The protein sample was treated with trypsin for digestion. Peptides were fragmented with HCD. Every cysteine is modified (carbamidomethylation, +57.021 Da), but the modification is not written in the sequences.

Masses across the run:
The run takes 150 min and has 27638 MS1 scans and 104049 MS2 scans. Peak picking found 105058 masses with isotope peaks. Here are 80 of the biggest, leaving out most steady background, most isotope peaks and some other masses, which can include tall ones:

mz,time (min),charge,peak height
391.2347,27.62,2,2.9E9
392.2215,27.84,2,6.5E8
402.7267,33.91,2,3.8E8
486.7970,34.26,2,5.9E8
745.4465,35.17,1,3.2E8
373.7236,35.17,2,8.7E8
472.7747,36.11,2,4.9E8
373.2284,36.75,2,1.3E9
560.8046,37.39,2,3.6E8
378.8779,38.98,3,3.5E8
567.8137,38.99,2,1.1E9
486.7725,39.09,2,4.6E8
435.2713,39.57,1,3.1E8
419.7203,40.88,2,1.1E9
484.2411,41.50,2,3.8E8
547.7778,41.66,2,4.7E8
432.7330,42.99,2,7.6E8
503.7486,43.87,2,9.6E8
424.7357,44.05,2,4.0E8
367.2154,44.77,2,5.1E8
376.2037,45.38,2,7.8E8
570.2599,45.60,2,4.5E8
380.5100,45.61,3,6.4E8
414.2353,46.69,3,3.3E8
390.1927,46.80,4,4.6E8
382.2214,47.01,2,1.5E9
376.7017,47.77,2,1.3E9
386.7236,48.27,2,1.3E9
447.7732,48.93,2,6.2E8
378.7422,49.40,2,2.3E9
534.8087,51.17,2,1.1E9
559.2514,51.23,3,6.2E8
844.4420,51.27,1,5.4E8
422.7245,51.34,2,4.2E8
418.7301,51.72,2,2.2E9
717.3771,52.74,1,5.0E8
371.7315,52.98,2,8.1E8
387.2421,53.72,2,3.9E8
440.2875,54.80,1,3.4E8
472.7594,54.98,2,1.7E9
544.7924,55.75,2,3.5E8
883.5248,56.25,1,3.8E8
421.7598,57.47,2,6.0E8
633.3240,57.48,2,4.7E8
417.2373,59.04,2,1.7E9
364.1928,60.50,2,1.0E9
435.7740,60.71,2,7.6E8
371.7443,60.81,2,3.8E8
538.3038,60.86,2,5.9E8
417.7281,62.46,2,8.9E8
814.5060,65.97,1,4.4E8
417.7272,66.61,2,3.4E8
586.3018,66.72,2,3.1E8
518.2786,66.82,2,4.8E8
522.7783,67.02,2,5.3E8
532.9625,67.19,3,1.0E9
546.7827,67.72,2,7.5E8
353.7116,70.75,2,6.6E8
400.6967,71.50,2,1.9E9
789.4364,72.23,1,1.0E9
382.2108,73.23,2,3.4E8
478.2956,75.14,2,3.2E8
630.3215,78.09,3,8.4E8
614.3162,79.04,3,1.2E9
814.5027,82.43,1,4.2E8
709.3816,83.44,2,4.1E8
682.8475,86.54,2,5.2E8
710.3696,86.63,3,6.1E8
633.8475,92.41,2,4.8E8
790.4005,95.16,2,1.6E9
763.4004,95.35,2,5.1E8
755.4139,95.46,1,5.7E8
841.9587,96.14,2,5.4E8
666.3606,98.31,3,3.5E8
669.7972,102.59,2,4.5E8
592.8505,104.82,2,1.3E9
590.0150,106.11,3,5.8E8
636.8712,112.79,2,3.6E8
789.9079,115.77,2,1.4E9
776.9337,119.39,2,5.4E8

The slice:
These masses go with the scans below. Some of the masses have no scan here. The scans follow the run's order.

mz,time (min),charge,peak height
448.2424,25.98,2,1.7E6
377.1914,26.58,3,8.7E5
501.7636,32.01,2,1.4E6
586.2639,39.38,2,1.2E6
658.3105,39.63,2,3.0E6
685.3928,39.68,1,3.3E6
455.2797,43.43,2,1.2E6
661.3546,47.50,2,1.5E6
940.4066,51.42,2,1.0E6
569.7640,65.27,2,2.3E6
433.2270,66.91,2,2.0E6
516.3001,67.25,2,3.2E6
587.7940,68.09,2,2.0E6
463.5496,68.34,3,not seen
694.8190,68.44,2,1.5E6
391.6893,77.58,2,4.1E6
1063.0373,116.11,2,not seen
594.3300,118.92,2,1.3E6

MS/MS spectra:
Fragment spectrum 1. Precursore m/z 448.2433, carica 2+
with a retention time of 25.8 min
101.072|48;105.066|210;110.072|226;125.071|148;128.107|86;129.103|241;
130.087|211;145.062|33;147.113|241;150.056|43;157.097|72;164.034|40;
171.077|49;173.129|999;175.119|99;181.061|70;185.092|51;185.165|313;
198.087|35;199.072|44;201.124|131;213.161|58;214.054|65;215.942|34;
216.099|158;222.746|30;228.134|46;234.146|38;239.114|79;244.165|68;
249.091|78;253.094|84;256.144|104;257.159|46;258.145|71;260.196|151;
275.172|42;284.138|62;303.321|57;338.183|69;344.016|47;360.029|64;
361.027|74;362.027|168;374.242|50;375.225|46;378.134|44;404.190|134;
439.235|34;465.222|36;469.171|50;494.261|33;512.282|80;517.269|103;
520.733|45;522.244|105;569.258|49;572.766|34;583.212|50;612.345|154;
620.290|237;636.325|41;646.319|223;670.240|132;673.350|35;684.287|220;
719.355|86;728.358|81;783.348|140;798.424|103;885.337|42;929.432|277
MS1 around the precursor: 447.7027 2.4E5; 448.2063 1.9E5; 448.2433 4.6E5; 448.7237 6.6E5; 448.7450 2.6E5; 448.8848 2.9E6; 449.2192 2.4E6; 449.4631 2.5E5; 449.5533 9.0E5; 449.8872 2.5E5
Fragment matches:
m/z 147.113: y1
m/z 275.172: y2
m/z 374.242: y3
m/z 612.345: y5
m/z 798.424: y6
m/z 284.138: b2
m/z 522.244: b4
m/z 129.103: y1-18
m/z 130.087: y1-17
m/z 257.159: y2-18
m/z 258.145: y2-17
m/z 256.144: a2
m/z 439.235: p-18^2
m/z 101.072: Imm-Q
m/z 110.072: Imm-H
Candidate sequences:
  PWTHVQK | 0.98

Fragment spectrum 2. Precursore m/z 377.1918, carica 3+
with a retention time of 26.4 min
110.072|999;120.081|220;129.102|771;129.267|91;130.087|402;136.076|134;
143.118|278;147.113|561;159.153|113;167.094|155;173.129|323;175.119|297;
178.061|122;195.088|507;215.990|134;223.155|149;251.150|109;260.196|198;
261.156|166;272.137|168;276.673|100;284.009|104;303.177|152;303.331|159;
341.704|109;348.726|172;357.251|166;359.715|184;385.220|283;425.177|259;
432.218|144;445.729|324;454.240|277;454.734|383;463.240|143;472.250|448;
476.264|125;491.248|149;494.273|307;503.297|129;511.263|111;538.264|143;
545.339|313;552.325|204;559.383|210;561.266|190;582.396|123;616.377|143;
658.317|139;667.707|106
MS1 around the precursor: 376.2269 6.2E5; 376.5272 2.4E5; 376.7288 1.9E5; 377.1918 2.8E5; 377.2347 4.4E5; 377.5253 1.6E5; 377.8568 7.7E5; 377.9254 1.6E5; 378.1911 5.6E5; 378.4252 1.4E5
Fragment matches:
m/z 175.119: y1
m/z 303.177: y2
m/z 432.218: y3
m/z 561.266: y4
m/z 658.317: y5
m/z 272.137: b2
m/z 385.220: b3
m/z 472.250: b4
m/z 454.240: b4-18
Candidate sequences:
  RDLSPEEQR | 0.99

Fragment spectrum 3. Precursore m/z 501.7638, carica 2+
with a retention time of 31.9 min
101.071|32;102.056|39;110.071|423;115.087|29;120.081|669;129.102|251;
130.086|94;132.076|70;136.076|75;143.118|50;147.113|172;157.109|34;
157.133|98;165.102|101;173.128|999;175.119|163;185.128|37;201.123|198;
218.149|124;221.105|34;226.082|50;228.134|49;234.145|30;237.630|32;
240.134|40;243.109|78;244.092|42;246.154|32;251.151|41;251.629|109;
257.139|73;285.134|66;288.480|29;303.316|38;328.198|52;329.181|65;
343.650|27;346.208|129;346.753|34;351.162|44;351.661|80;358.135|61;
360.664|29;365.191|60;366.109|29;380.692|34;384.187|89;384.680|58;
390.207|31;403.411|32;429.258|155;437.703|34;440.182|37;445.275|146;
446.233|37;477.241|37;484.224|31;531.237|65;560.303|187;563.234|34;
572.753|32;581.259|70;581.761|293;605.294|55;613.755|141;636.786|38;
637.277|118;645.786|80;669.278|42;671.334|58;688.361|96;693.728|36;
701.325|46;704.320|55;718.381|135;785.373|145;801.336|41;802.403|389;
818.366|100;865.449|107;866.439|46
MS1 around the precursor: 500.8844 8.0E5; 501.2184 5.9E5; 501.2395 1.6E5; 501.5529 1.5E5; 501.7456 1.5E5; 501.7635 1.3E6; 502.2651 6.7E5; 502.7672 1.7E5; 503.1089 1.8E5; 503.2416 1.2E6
Fragment matches:
m/z 147.113: y1
m/z 218.149: y2
m/z 346.208: y3
m/z 445.275: y4
m/z 560.303: y5
m/z 688.361: y6
m/z 802.403: y7
m/z 201.123: b2
m/z 785.373: b7
m/z 129.102: y1-18
m/z 130.086: y1-17
m/z 328.198: y3-18
m/z 329.181: y3-17
m/z 671.334: y6-17
m/z 173.128: a2
m/z 358.135: int NQD
m/z 101.071: Imm-Q
Candidate sequences:
  SLNQDVQAK | 0.99

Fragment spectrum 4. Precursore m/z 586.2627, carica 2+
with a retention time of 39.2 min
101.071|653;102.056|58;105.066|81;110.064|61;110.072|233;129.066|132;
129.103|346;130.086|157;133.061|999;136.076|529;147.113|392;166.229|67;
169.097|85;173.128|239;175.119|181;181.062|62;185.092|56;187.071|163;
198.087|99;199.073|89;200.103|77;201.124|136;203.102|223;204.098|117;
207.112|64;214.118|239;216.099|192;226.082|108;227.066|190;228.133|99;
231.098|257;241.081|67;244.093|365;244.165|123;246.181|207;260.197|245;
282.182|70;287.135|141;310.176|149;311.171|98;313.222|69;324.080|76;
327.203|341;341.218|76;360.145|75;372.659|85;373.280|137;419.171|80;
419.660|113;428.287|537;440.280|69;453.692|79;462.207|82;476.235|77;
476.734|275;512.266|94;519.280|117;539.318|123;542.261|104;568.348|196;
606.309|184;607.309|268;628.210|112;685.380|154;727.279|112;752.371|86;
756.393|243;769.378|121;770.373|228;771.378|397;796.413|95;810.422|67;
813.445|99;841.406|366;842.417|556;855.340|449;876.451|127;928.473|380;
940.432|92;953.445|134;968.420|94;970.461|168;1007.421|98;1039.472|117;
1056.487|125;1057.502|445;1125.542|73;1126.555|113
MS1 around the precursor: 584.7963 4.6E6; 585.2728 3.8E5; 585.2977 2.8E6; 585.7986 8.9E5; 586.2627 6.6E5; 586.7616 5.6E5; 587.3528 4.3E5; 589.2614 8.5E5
Fragment matches:
m/z 133.061: y1
m/z 204.098: y2
m/z 841.406: y7
m/z 216.099: b2
m/z 628.210: b5
m/z 727.279: b6
m/z 855.340: b7
m/z 968.420: b8
m/z 1039.472: b9
m/z 187.071: y2-17
m/z 198.087: b2-18
m/z 199.073: b2-17
m/z 419.171: b7-18^2
m/z 419.660: b7-17^2
m/z 940.432: a8
m/z 341.218: int VQL
m/z 101.071: Imm-Q
m/z 110.072: Imm-H
Candidate sequences:
  NTDHCVQLAN | 0.99

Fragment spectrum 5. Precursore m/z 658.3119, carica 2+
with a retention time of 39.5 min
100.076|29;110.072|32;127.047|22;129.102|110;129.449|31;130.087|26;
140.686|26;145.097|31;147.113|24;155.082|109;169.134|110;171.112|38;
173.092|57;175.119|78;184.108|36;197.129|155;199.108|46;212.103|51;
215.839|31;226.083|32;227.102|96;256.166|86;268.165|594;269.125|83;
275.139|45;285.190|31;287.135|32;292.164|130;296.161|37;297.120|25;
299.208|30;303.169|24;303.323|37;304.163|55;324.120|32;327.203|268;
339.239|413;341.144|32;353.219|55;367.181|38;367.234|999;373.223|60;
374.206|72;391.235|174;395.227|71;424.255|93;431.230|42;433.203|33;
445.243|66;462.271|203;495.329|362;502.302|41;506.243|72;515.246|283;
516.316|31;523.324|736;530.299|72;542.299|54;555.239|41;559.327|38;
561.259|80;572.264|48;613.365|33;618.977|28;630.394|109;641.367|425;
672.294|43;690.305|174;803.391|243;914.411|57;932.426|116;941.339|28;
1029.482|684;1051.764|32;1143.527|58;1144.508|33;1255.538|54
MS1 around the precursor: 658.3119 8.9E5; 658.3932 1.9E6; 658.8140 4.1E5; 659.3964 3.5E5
Fragment matches:
m/z 175.119: y1
m/z 304.163: y2
m/z 433.203: y3
m/z 561.259: y4
m/z 690.305: y5
m/z 803.391: y6
m/z 932.426: y7
m/z 1029.482: y8
m/z 515.246: y8^2
m/z 1143.527: y9
m/z 572.264: y9^2
m/z 173.092: b2
m/z 287.135: b3
m/z 672.294: y5-18
m/z 914.411: y7-18
m/z 506.243: y8-18^2
m/z 155.082: b2-18
m/z 269.125: b3-18
m/z 145.097: a2
m/z 341.144: int NPE
Candidate sequences:
  ATNPEIEQEER | 0.99

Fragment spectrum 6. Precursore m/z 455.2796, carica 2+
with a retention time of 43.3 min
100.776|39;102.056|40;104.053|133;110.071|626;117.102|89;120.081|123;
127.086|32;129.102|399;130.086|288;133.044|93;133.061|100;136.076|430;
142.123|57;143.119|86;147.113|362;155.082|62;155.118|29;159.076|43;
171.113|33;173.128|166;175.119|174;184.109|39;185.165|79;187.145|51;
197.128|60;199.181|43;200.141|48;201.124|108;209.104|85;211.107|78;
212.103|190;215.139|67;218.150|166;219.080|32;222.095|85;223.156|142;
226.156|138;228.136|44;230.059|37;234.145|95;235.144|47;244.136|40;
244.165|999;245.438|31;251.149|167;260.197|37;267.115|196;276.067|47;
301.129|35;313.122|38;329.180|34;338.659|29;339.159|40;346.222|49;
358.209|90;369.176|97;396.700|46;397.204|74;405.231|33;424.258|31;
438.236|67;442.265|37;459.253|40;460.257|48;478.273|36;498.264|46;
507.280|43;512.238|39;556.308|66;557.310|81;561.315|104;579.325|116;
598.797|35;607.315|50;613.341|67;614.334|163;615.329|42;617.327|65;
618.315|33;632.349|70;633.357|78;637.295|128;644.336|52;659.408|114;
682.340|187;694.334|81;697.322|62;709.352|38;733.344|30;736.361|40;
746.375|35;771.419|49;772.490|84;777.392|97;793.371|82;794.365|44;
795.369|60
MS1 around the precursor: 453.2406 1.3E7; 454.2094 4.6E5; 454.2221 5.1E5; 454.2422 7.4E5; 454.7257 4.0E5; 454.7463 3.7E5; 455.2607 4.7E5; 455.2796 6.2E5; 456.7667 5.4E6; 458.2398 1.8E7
Fragment matches:
m/z 147.113: y1
m/z 218.150: y2
m/z 659.408: y6
m/z 772.490: y7
m/z 251.149: b2
m/z 478.273: b4
m/z 579.325: b5
m/z 129.102: y1-18
m/z 130.086: y1-17
m/z 200.141: y2-18
m/z 201.124: y2-17
m/z 346.222: b3-18
m/z 561.315: b5-18
m/z 223.156: a2
m/z 329.180: int LNT
m/z 442.265: int LLNT
m/z 110.071: Imm-H
Candidate sequences:
  HLLNTIAK | 0.98

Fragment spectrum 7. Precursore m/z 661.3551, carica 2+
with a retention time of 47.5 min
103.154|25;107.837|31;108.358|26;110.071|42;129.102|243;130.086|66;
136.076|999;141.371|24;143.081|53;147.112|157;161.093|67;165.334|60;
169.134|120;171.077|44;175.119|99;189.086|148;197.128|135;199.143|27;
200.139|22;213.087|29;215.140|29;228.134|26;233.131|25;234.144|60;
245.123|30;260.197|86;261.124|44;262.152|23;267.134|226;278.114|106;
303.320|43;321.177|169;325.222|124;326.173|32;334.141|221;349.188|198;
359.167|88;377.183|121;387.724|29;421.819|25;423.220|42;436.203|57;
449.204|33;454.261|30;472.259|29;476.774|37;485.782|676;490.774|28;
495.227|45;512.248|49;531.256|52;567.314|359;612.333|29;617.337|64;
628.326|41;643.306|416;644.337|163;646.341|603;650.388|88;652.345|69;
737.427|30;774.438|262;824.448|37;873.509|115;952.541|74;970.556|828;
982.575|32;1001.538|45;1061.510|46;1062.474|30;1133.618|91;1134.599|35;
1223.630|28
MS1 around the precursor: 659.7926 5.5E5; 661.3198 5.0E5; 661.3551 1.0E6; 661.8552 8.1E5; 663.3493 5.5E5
Fragment matches:
m/z 147.112: y1
m/z 234.144: y2
m/z 321.177: y3
m/z 436.203: y4
m/z 646.341: y6
m/z 774.438: y7
m/z 387.724: y7^2
m/z 873.509: y8
m/z 970.556: y9
m/z 485.782: y9^2
m/z 1133.618: y10
m/z 567.314: y10^2
m/z 189.086: b2
m/z 449.204: b4
m/z 1001.538: b9
m/z 129.102: y1-18
m/z 130.086: y1-17
m/z 628.326: y6-18
m/z 952.541: y9-18
m/z 476.774: y9-18^2
m/z 171.077: b2-18
m/z 334.141: b3-18
m/z 161.093: a2
m/z 652.345: p-18^2
m/z 169.134: int PV-28
m/z 197.128: int PV
m/z 233.131: int YP-28
m/z 261.124: int YP
m/z 325.222: int PVK
m/z 326.173: int PLD
m/z 650.388: int PVKPLD
m/z 136.076: Imm-Y
Candidate sequences:
  STYPVKPLDSSK | 0.99

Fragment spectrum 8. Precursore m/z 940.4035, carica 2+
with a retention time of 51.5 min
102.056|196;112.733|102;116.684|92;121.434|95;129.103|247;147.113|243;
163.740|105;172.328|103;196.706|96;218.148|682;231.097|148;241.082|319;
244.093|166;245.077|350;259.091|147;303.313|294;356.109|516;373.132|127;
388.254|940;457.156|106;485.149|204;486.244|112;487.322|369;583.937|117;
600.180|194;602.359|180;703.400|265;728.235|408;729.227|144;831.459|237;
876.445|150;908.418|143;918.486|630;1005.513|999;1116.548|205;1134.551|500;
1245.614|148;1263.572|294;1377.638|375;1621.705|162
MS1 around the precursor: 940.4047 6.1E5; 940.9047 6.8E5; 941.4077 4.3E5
Fragment matches:
m/z 147.113: y1
m/z 218.148: y2
m/z 388.254: y4
m/z 487.322: y5
m/z 602.359: y6
m/z 703.400: y7
m/z 831.459: y8
m/z 918.486: y9
m/z 1005.513: y10
m/z 1134.551: y11
m/z 1377.638: y13
m/z 1621.705: y15
m/z 259.091: b2
m/z 129.103: y1-18
m/z 1116.548: y11-18
m/z 1245.614: y12-18
m/z 241.082: b2-18
m/z 356.109: b3-18
m/z 485.149: b4-18
m/z 600.180: b5-17
m/z 728.235: b6-18
m/z 729.227: b6-17
m/z 102.056: a1
m/z 231.097: a2
m/z 244.093: int EN
m/z 245.077: int ED
m/z 373.132: int ENE
Candidate sequences:
  EEDENEESSQTDVGIAK | 0.99

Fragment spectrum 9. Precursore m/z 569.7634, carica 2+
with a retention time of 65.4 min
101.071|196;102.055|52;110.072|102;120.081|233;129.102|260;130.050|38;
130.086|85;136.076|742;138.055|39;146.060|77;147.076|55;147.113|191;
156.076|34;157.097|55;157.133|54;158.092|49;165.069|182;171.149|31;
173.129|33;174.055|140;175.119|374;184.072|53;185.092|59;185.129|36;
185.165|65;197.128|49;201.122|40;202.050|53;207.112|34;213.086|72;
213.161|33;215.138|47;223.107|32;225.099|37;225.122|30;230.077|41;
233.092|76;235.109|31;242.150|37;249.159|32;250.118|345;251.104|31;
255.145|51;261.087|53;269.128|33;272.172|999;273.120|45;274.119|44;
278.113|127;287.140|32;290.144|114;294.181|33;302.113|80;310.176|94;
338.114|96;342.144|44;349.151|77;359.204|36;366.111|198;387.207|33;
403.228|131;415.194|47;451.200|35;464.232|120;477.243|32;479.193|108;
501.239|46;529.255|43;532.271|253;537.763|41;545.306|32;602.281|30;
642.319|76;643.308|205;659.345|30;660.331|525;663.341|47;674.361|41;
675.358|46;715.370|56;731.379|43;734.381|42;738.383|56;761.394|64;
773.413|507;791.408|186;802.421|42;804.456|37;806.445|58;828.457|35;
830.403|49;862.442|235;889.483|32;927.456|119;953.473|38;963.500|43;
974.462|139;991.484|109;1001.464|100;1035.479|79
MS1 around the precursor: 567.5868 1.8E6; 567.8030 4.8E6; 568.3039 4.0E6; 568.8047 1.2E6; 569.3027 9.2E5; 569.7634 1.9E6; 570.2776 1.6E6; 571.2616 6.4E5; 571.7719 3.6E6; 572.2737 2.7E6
Fragment matches:
m/z 175.119: y1
m/z 290.144: y2
m/z 403.228: y3
m/z 532.271: y4
m/z 660.331: y5
m/z 773.413: y6
m/z 387.207: y6^2
m/z 991.484: y7
m/z 366.111: b2
m/z 479.193: b3
m/z 158.092: y1-17
m/z 273.120: y2-17
m/z 642.319: y5-18
m/z 643.308: y5-17
m/z 974.462: y7-17
m/z 302.113: b2-64
m/z 415.194: b3-64
m/z 338.114: a2
m/z 451.200: a3
m/z 537.763: p-64^2
m/z 101.071: Imm-Q
m/z 102.055: Imm-E
Candidate sequences:
  M[Oxidation]W[Dioxidation]LQEIDR | 0.90

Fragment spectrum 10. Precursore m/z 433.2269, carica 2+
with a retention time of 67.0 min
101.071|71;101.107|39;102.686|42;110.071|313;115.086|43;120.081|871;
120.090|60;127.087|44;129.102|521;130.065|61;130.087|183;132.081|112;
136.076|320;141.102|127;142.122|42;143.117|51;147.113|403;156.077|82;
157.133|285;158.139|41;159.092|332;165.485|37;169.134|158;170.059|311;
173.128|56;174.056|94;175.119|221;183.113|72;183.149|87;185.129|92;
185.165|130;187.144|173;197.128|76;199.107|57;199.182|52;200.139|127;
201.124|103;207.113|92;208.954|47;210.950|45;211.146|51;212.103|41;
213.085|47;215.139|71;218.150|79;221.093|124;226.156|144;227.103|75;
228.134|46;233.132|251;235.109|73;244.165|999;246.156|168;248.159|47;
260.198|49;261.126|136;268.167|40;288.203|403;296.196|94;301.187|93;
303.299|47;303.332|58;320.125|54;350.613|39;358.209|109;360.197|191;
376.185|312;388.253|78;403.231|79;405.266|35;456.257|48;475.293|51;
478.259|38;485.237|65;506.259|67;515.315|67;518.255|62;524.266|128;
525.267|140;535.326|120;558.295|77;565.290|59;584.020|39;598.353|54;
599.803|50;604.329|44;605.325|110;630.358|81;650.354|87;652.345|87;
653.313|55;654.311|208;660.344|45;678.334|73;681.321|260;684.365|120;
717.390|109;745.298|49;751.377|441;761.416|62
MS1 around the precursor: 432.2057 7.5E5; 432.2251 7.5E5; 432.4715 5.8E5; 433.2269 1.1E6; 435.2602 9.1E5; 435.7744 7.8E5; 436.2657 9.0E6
Fragment matches:
m/z 147.113: y1
m/z 244.165: y2
m/z 506.259: y4
m/z 605.325: y5
m/z 261.126: b2
m/z 360.197: b3
m/z 129.102: y1-18
m/z 130.087: y1-17
m/z 226.156: y2-18
m/z 197.128: b2-64
m/z 296.196: b3-64
m/z 558.295: b5-64
m/z 233.132: a2
m/z 101.107: Imm-K
m/z 120.081: Imm-F
Candidate sequences:
  M[Oxidation]LVFDPK | 0.35

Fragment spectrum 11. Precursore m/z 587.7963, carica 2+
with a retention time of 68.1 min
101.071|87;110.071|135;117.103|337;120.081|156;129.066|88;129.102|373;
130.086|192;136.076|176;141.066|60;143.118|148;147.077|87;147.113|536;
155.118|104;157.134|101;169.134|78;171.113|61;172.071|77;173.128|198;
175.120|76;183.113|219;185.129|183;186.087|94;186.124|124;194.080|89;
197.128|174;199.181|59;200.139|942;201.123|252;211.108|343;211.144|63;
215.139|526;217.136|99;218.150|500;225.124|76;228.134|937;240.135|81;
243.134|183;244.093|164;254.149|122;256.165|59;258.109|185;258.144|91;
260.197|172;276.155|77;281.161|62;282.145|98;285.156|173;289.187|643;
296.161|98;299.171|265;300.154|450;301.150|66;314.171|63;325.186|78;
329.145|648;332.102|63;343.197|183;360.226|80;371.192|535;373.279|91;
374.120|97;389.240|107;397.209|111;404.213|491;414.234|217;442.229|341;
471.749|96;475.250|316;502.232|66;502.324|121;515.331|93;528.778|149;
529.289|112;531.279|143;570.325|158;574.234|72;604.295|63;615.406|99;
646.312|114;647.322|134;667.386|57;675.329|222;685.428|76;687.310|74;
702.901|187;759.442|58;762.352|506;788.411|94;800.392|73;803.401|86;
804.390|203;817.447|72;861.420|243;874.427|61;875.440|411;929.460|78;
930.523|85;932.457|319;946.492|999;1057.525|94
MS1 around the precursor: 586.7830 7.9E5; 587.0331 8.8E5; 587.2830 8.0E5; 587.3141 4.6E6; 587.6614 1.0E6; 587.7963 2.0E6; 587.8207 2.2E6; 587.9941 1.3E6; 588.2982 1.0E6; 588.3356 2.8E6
Fragment matches:
m/z 147.113: y1
m/z 276.155: y2
m/z 389.240: y3
m/z 647.322: y5
m/z 762.352: y6
m/z 861.420: y7
m/z 932.457: y8
m/z 243.134: b2
m/z 314.171: b3
m/z 129.102: y1-18
m/z 130.086: y1-17
m/z 258.144: y2-18
m/z 225.124: b2-18
m/z 296.161: b3-18
m/z 215.139: a2
Candidate sequences:
  ELAVDEELEK | 0.99

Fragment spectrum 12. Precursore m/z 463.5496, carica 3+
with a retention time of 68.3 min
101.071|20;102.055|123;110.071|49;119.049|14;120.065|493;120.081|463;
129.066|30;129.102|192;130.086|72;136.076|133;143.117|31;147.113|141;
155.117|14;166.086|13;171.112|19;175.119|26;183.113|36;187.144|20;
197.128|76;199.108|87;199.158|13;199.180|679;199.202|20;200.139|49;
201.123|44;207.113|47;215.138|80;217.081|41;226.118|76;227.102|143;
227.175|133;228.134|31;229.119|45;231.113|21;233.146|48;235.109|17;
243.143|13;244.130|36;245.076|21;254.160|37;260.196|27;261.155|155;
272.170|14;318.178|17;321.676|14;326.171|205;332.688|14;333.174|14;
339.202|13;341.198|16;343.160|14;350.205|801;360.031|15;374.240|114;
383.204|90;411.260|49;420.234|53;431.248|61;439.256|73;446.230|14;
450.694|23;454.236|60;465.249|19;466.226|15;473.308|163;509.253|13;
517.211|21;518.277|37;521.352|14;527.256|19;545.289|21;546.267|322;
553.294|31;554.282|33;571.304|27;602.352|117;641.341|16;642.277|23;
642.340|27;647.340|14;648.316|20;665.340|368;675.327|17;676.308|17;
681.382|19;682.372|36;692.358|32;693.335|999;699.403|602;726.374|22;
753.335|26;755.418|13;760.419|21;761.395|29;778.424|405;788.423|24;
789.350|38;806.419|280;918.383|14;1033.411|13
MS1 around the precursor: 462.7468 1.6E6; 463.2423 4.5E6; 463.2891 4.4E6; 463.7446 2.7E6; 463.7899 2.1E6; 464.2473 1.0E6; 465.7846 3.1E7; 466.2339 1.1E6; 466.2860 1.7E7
Fragment matches:
m/z 147.113: y1
m/z 527.256: y4
m/z 642.277: y5
m/z 789.350: y6
m/z 918.383: y7
m/z 1033.411: y8
m/z 517.211: y8^2
m/z 129.102: y1-18
m/z 130.086: y1-17
m/z 509.253: y4-18
m/z 450.694: y7-18^2
m/z 102.055: a1
m/z 215.138: a2
m/z 110.071: Imm-H
m/z 120.081: Imm-F
Candidate sequences:
  EILDEFDENHK | 0.75
  EILDEFDEHNK | 0.15
The peaks leave doubt about the order of one residue pair.

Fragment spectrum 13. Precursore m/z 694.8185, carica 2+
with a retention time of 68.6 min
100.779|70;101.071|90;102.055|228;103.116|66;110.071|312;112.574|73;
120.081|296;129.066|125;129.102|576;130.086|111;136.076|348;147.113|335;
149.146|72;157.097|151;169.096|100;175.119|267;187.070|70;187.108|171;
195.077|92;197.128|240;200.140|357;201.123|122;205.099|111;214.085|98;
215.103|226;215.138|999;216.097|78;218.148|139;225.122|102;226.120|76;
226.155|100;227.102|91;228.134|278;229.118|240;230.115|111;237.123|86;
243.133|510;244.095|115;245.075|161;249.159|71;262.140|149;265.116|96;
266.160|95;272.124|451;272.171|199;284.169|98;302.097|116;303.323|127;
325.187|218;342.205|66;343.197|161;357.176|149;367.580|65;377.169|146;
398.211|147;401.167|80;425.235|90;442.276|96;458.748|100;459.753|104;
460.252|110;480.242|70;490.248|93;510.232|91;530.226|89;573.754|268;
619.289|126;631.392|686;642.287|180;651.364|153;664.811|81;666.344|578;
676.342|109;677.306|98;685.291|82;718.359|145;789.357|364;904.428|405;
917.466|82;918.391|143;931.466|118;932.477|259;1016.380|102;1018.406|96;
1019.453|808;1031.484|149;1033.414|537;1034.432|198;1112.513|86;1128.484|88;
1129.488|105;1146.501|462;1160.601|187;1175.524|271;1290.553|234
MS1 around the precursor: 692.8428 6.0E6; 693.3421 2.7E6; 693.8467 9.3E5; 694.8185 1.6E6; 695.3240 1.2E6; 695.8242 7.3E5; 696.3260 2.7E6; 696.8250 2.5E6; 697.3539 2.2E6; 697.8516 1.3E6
Fragment matches:
m/z 147.113: y1
m/z 284.169: y2
m/z 398.211: y3
m/z 642.287: y5
m/z 789.357: y6
m/z 918.391: y7
m/z 1033.414: y8
m/z 1146.501: y9
m/z 573.754: y9^2
m/z 243.133: b2
m/z 129.102: y1-18
m/z 130.086: y1-17
m/z 266.160: y2-18
m/z 510.232: y4-17
m/z 1016.380: y8-17
m/z 1128.484: y9-18
m/z 1129.488: y9-17
m/z 225.122: b2-18
m/z 102.055: a1
m/z 215.138: a2
m/z 110.071: Imm-H
m/z 120.081: Imm-F
Candidate sequences:
  EILDEFDENHK | 0.99
Probably co-isolated: VDGVDGEVELDDK, 2+, precursor 695.32. Ions: b2 215.103, y2 262.140, b3 272.124, y4 490.248, y5 619.289, y6 718.359, y9 1019.453

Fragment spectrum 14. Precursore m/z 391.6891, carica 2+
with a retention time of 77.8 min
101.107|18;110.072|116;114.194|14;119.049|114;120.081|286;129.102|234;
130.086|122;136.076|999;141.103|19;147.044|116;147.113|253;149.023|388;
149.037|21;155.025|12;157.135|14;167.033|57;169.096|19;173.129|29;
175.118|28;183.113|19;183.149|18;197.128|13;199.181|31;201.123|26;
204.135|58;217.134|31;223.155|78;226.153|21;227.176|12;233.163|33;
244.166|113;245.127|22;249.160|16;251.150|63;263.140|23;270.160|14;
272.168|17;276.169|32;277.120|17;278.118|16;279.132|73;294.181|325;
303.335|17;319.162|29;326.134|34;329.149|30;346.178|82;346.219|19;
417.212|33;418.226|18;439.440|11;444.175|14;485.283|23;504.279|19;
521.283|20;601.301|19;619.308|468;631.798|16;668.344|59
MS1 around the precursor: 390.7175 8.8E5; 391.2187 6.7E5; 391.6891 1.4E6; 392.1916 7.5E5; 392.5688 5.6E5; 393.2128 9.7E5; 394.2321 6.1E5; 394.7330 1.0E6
Fragment matches: no assignments
Candidate sequences: unknown

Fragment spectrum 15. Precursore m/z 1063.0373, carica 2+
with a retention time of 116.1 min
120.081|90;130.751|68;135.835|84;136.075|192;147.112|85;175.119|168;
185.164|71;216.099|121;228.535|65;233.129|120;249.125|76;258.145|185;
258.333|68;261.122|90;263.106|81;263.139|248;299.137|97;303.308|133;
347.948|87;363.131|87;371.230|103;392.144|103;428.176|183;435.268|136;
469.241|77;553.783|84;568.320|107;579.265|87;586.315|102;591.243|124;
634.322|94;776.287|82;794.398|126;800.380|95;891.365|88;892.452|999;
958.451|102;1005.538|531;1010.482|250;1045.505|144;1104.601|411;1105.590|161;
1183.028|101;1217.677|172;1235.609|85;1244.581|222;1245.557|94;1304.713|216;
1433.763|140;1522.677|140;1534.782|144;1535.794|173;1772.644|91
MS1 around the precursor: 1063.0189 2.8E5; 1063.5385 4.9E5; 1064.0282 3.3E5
Fragment matches:
m/z 175.119: y1
m/z 435.268: y3
m/z 892.452: y8
m/z 1005.538: y9
m/z 1104.601: y10
m/z 1217.677: y11
m/z 1304.713: y12
m/z 1433.763: y13
m/z 1534.782: y14
m/z 261.122: b2
m/z 591.243: b5
m/z 233.129: a2
m/z 428.176: int PSNE
m/z 120.081: Imm-F
m/z 136.075: Imm-Y
m/z 1535.794: y14 iso1
Candidate sequences:
  YPSNETESLVLPSSADLFR | 0.90

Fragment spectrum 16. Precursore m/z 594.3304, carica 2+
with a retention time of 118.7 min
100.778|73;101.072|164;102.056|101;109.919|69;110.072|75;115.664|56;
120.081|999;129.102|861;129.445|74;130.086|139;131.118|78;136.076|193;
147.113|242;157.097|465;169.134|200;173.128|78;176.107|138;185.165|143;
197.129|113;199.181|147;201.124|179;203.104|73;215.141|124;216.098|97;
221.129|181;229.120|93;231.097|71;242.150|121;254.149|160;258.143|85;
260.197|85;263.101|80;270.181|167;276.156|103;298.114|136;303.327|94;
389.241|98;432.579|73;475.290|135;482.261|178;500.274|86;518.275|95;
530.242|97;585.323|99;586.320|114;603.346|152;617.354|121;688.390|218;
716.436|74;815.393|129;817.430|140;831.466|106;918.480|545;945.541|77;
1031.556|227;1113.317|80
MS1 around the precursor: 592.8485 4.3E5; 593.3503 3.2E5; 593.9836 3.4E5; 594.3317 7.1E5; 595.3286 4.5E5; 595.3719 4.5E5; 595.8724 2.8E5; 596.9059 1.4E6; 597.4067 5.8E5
Fragment matches:
m/z 147.113: y1
m/z 276.156: y2
m/z 389.241: y3
m/z 518.275: y4
m/z 617.354: y5
m/z 688.390: y6
m/z 817.430: y7
m/z 918.480: y8
m/z 1031.556: y9
m/z 157.097: b1
m/z 270.181: b2
m/z 500.274: b4
m/z 130.086: y1-17
m/z 258.143: y2-18
m/z 482.261: b4-18
m/z 129.102: a1
m/z 585.323: p-18^2
m/z 197.129: int IT-18
m/z 201.124: int VE-28
m/z 203.104: int TE-28
m/z 215.141: int IT
m/z 229.120: int VE
m/z 231.097: int TE
m/z 102.056: Imm-E
Candidate sequences:
  [Carbamyl]-IITEAVEIEK | 0.90

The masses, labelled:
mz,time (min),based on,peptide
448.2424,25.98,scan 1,PWTHVQK
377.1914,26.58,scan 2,RDLSPEEQR
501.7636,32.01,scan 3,SLNQDVQAK
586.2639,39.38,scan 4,NTDHCVQLAN
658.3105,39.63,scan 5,ATNPEIEQEER
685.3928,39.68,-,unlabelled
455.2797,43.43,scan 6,HLLNTIAK
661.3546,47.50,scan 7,STYPVKPLDSSK
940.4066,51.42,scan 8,EEDENEESSQTDVGIAK
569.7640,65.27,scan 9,M[Oxidation]W[Dioxidation]LQEIDR
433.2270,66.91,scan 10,M[Oxidation]LVFDPK (only a guess)
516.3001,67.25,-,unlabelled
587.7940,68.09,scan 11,ELAVDEELEK
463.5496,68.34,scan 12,EILDEFDENHK (uncertain)
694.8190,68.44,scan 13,EILDEFDENHK
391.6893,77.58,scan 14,unlabelled
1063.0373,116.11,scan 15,YPSNETESLVLPSSADLFR
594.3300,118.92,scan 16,[Carbamyl]-IITEAVEIEK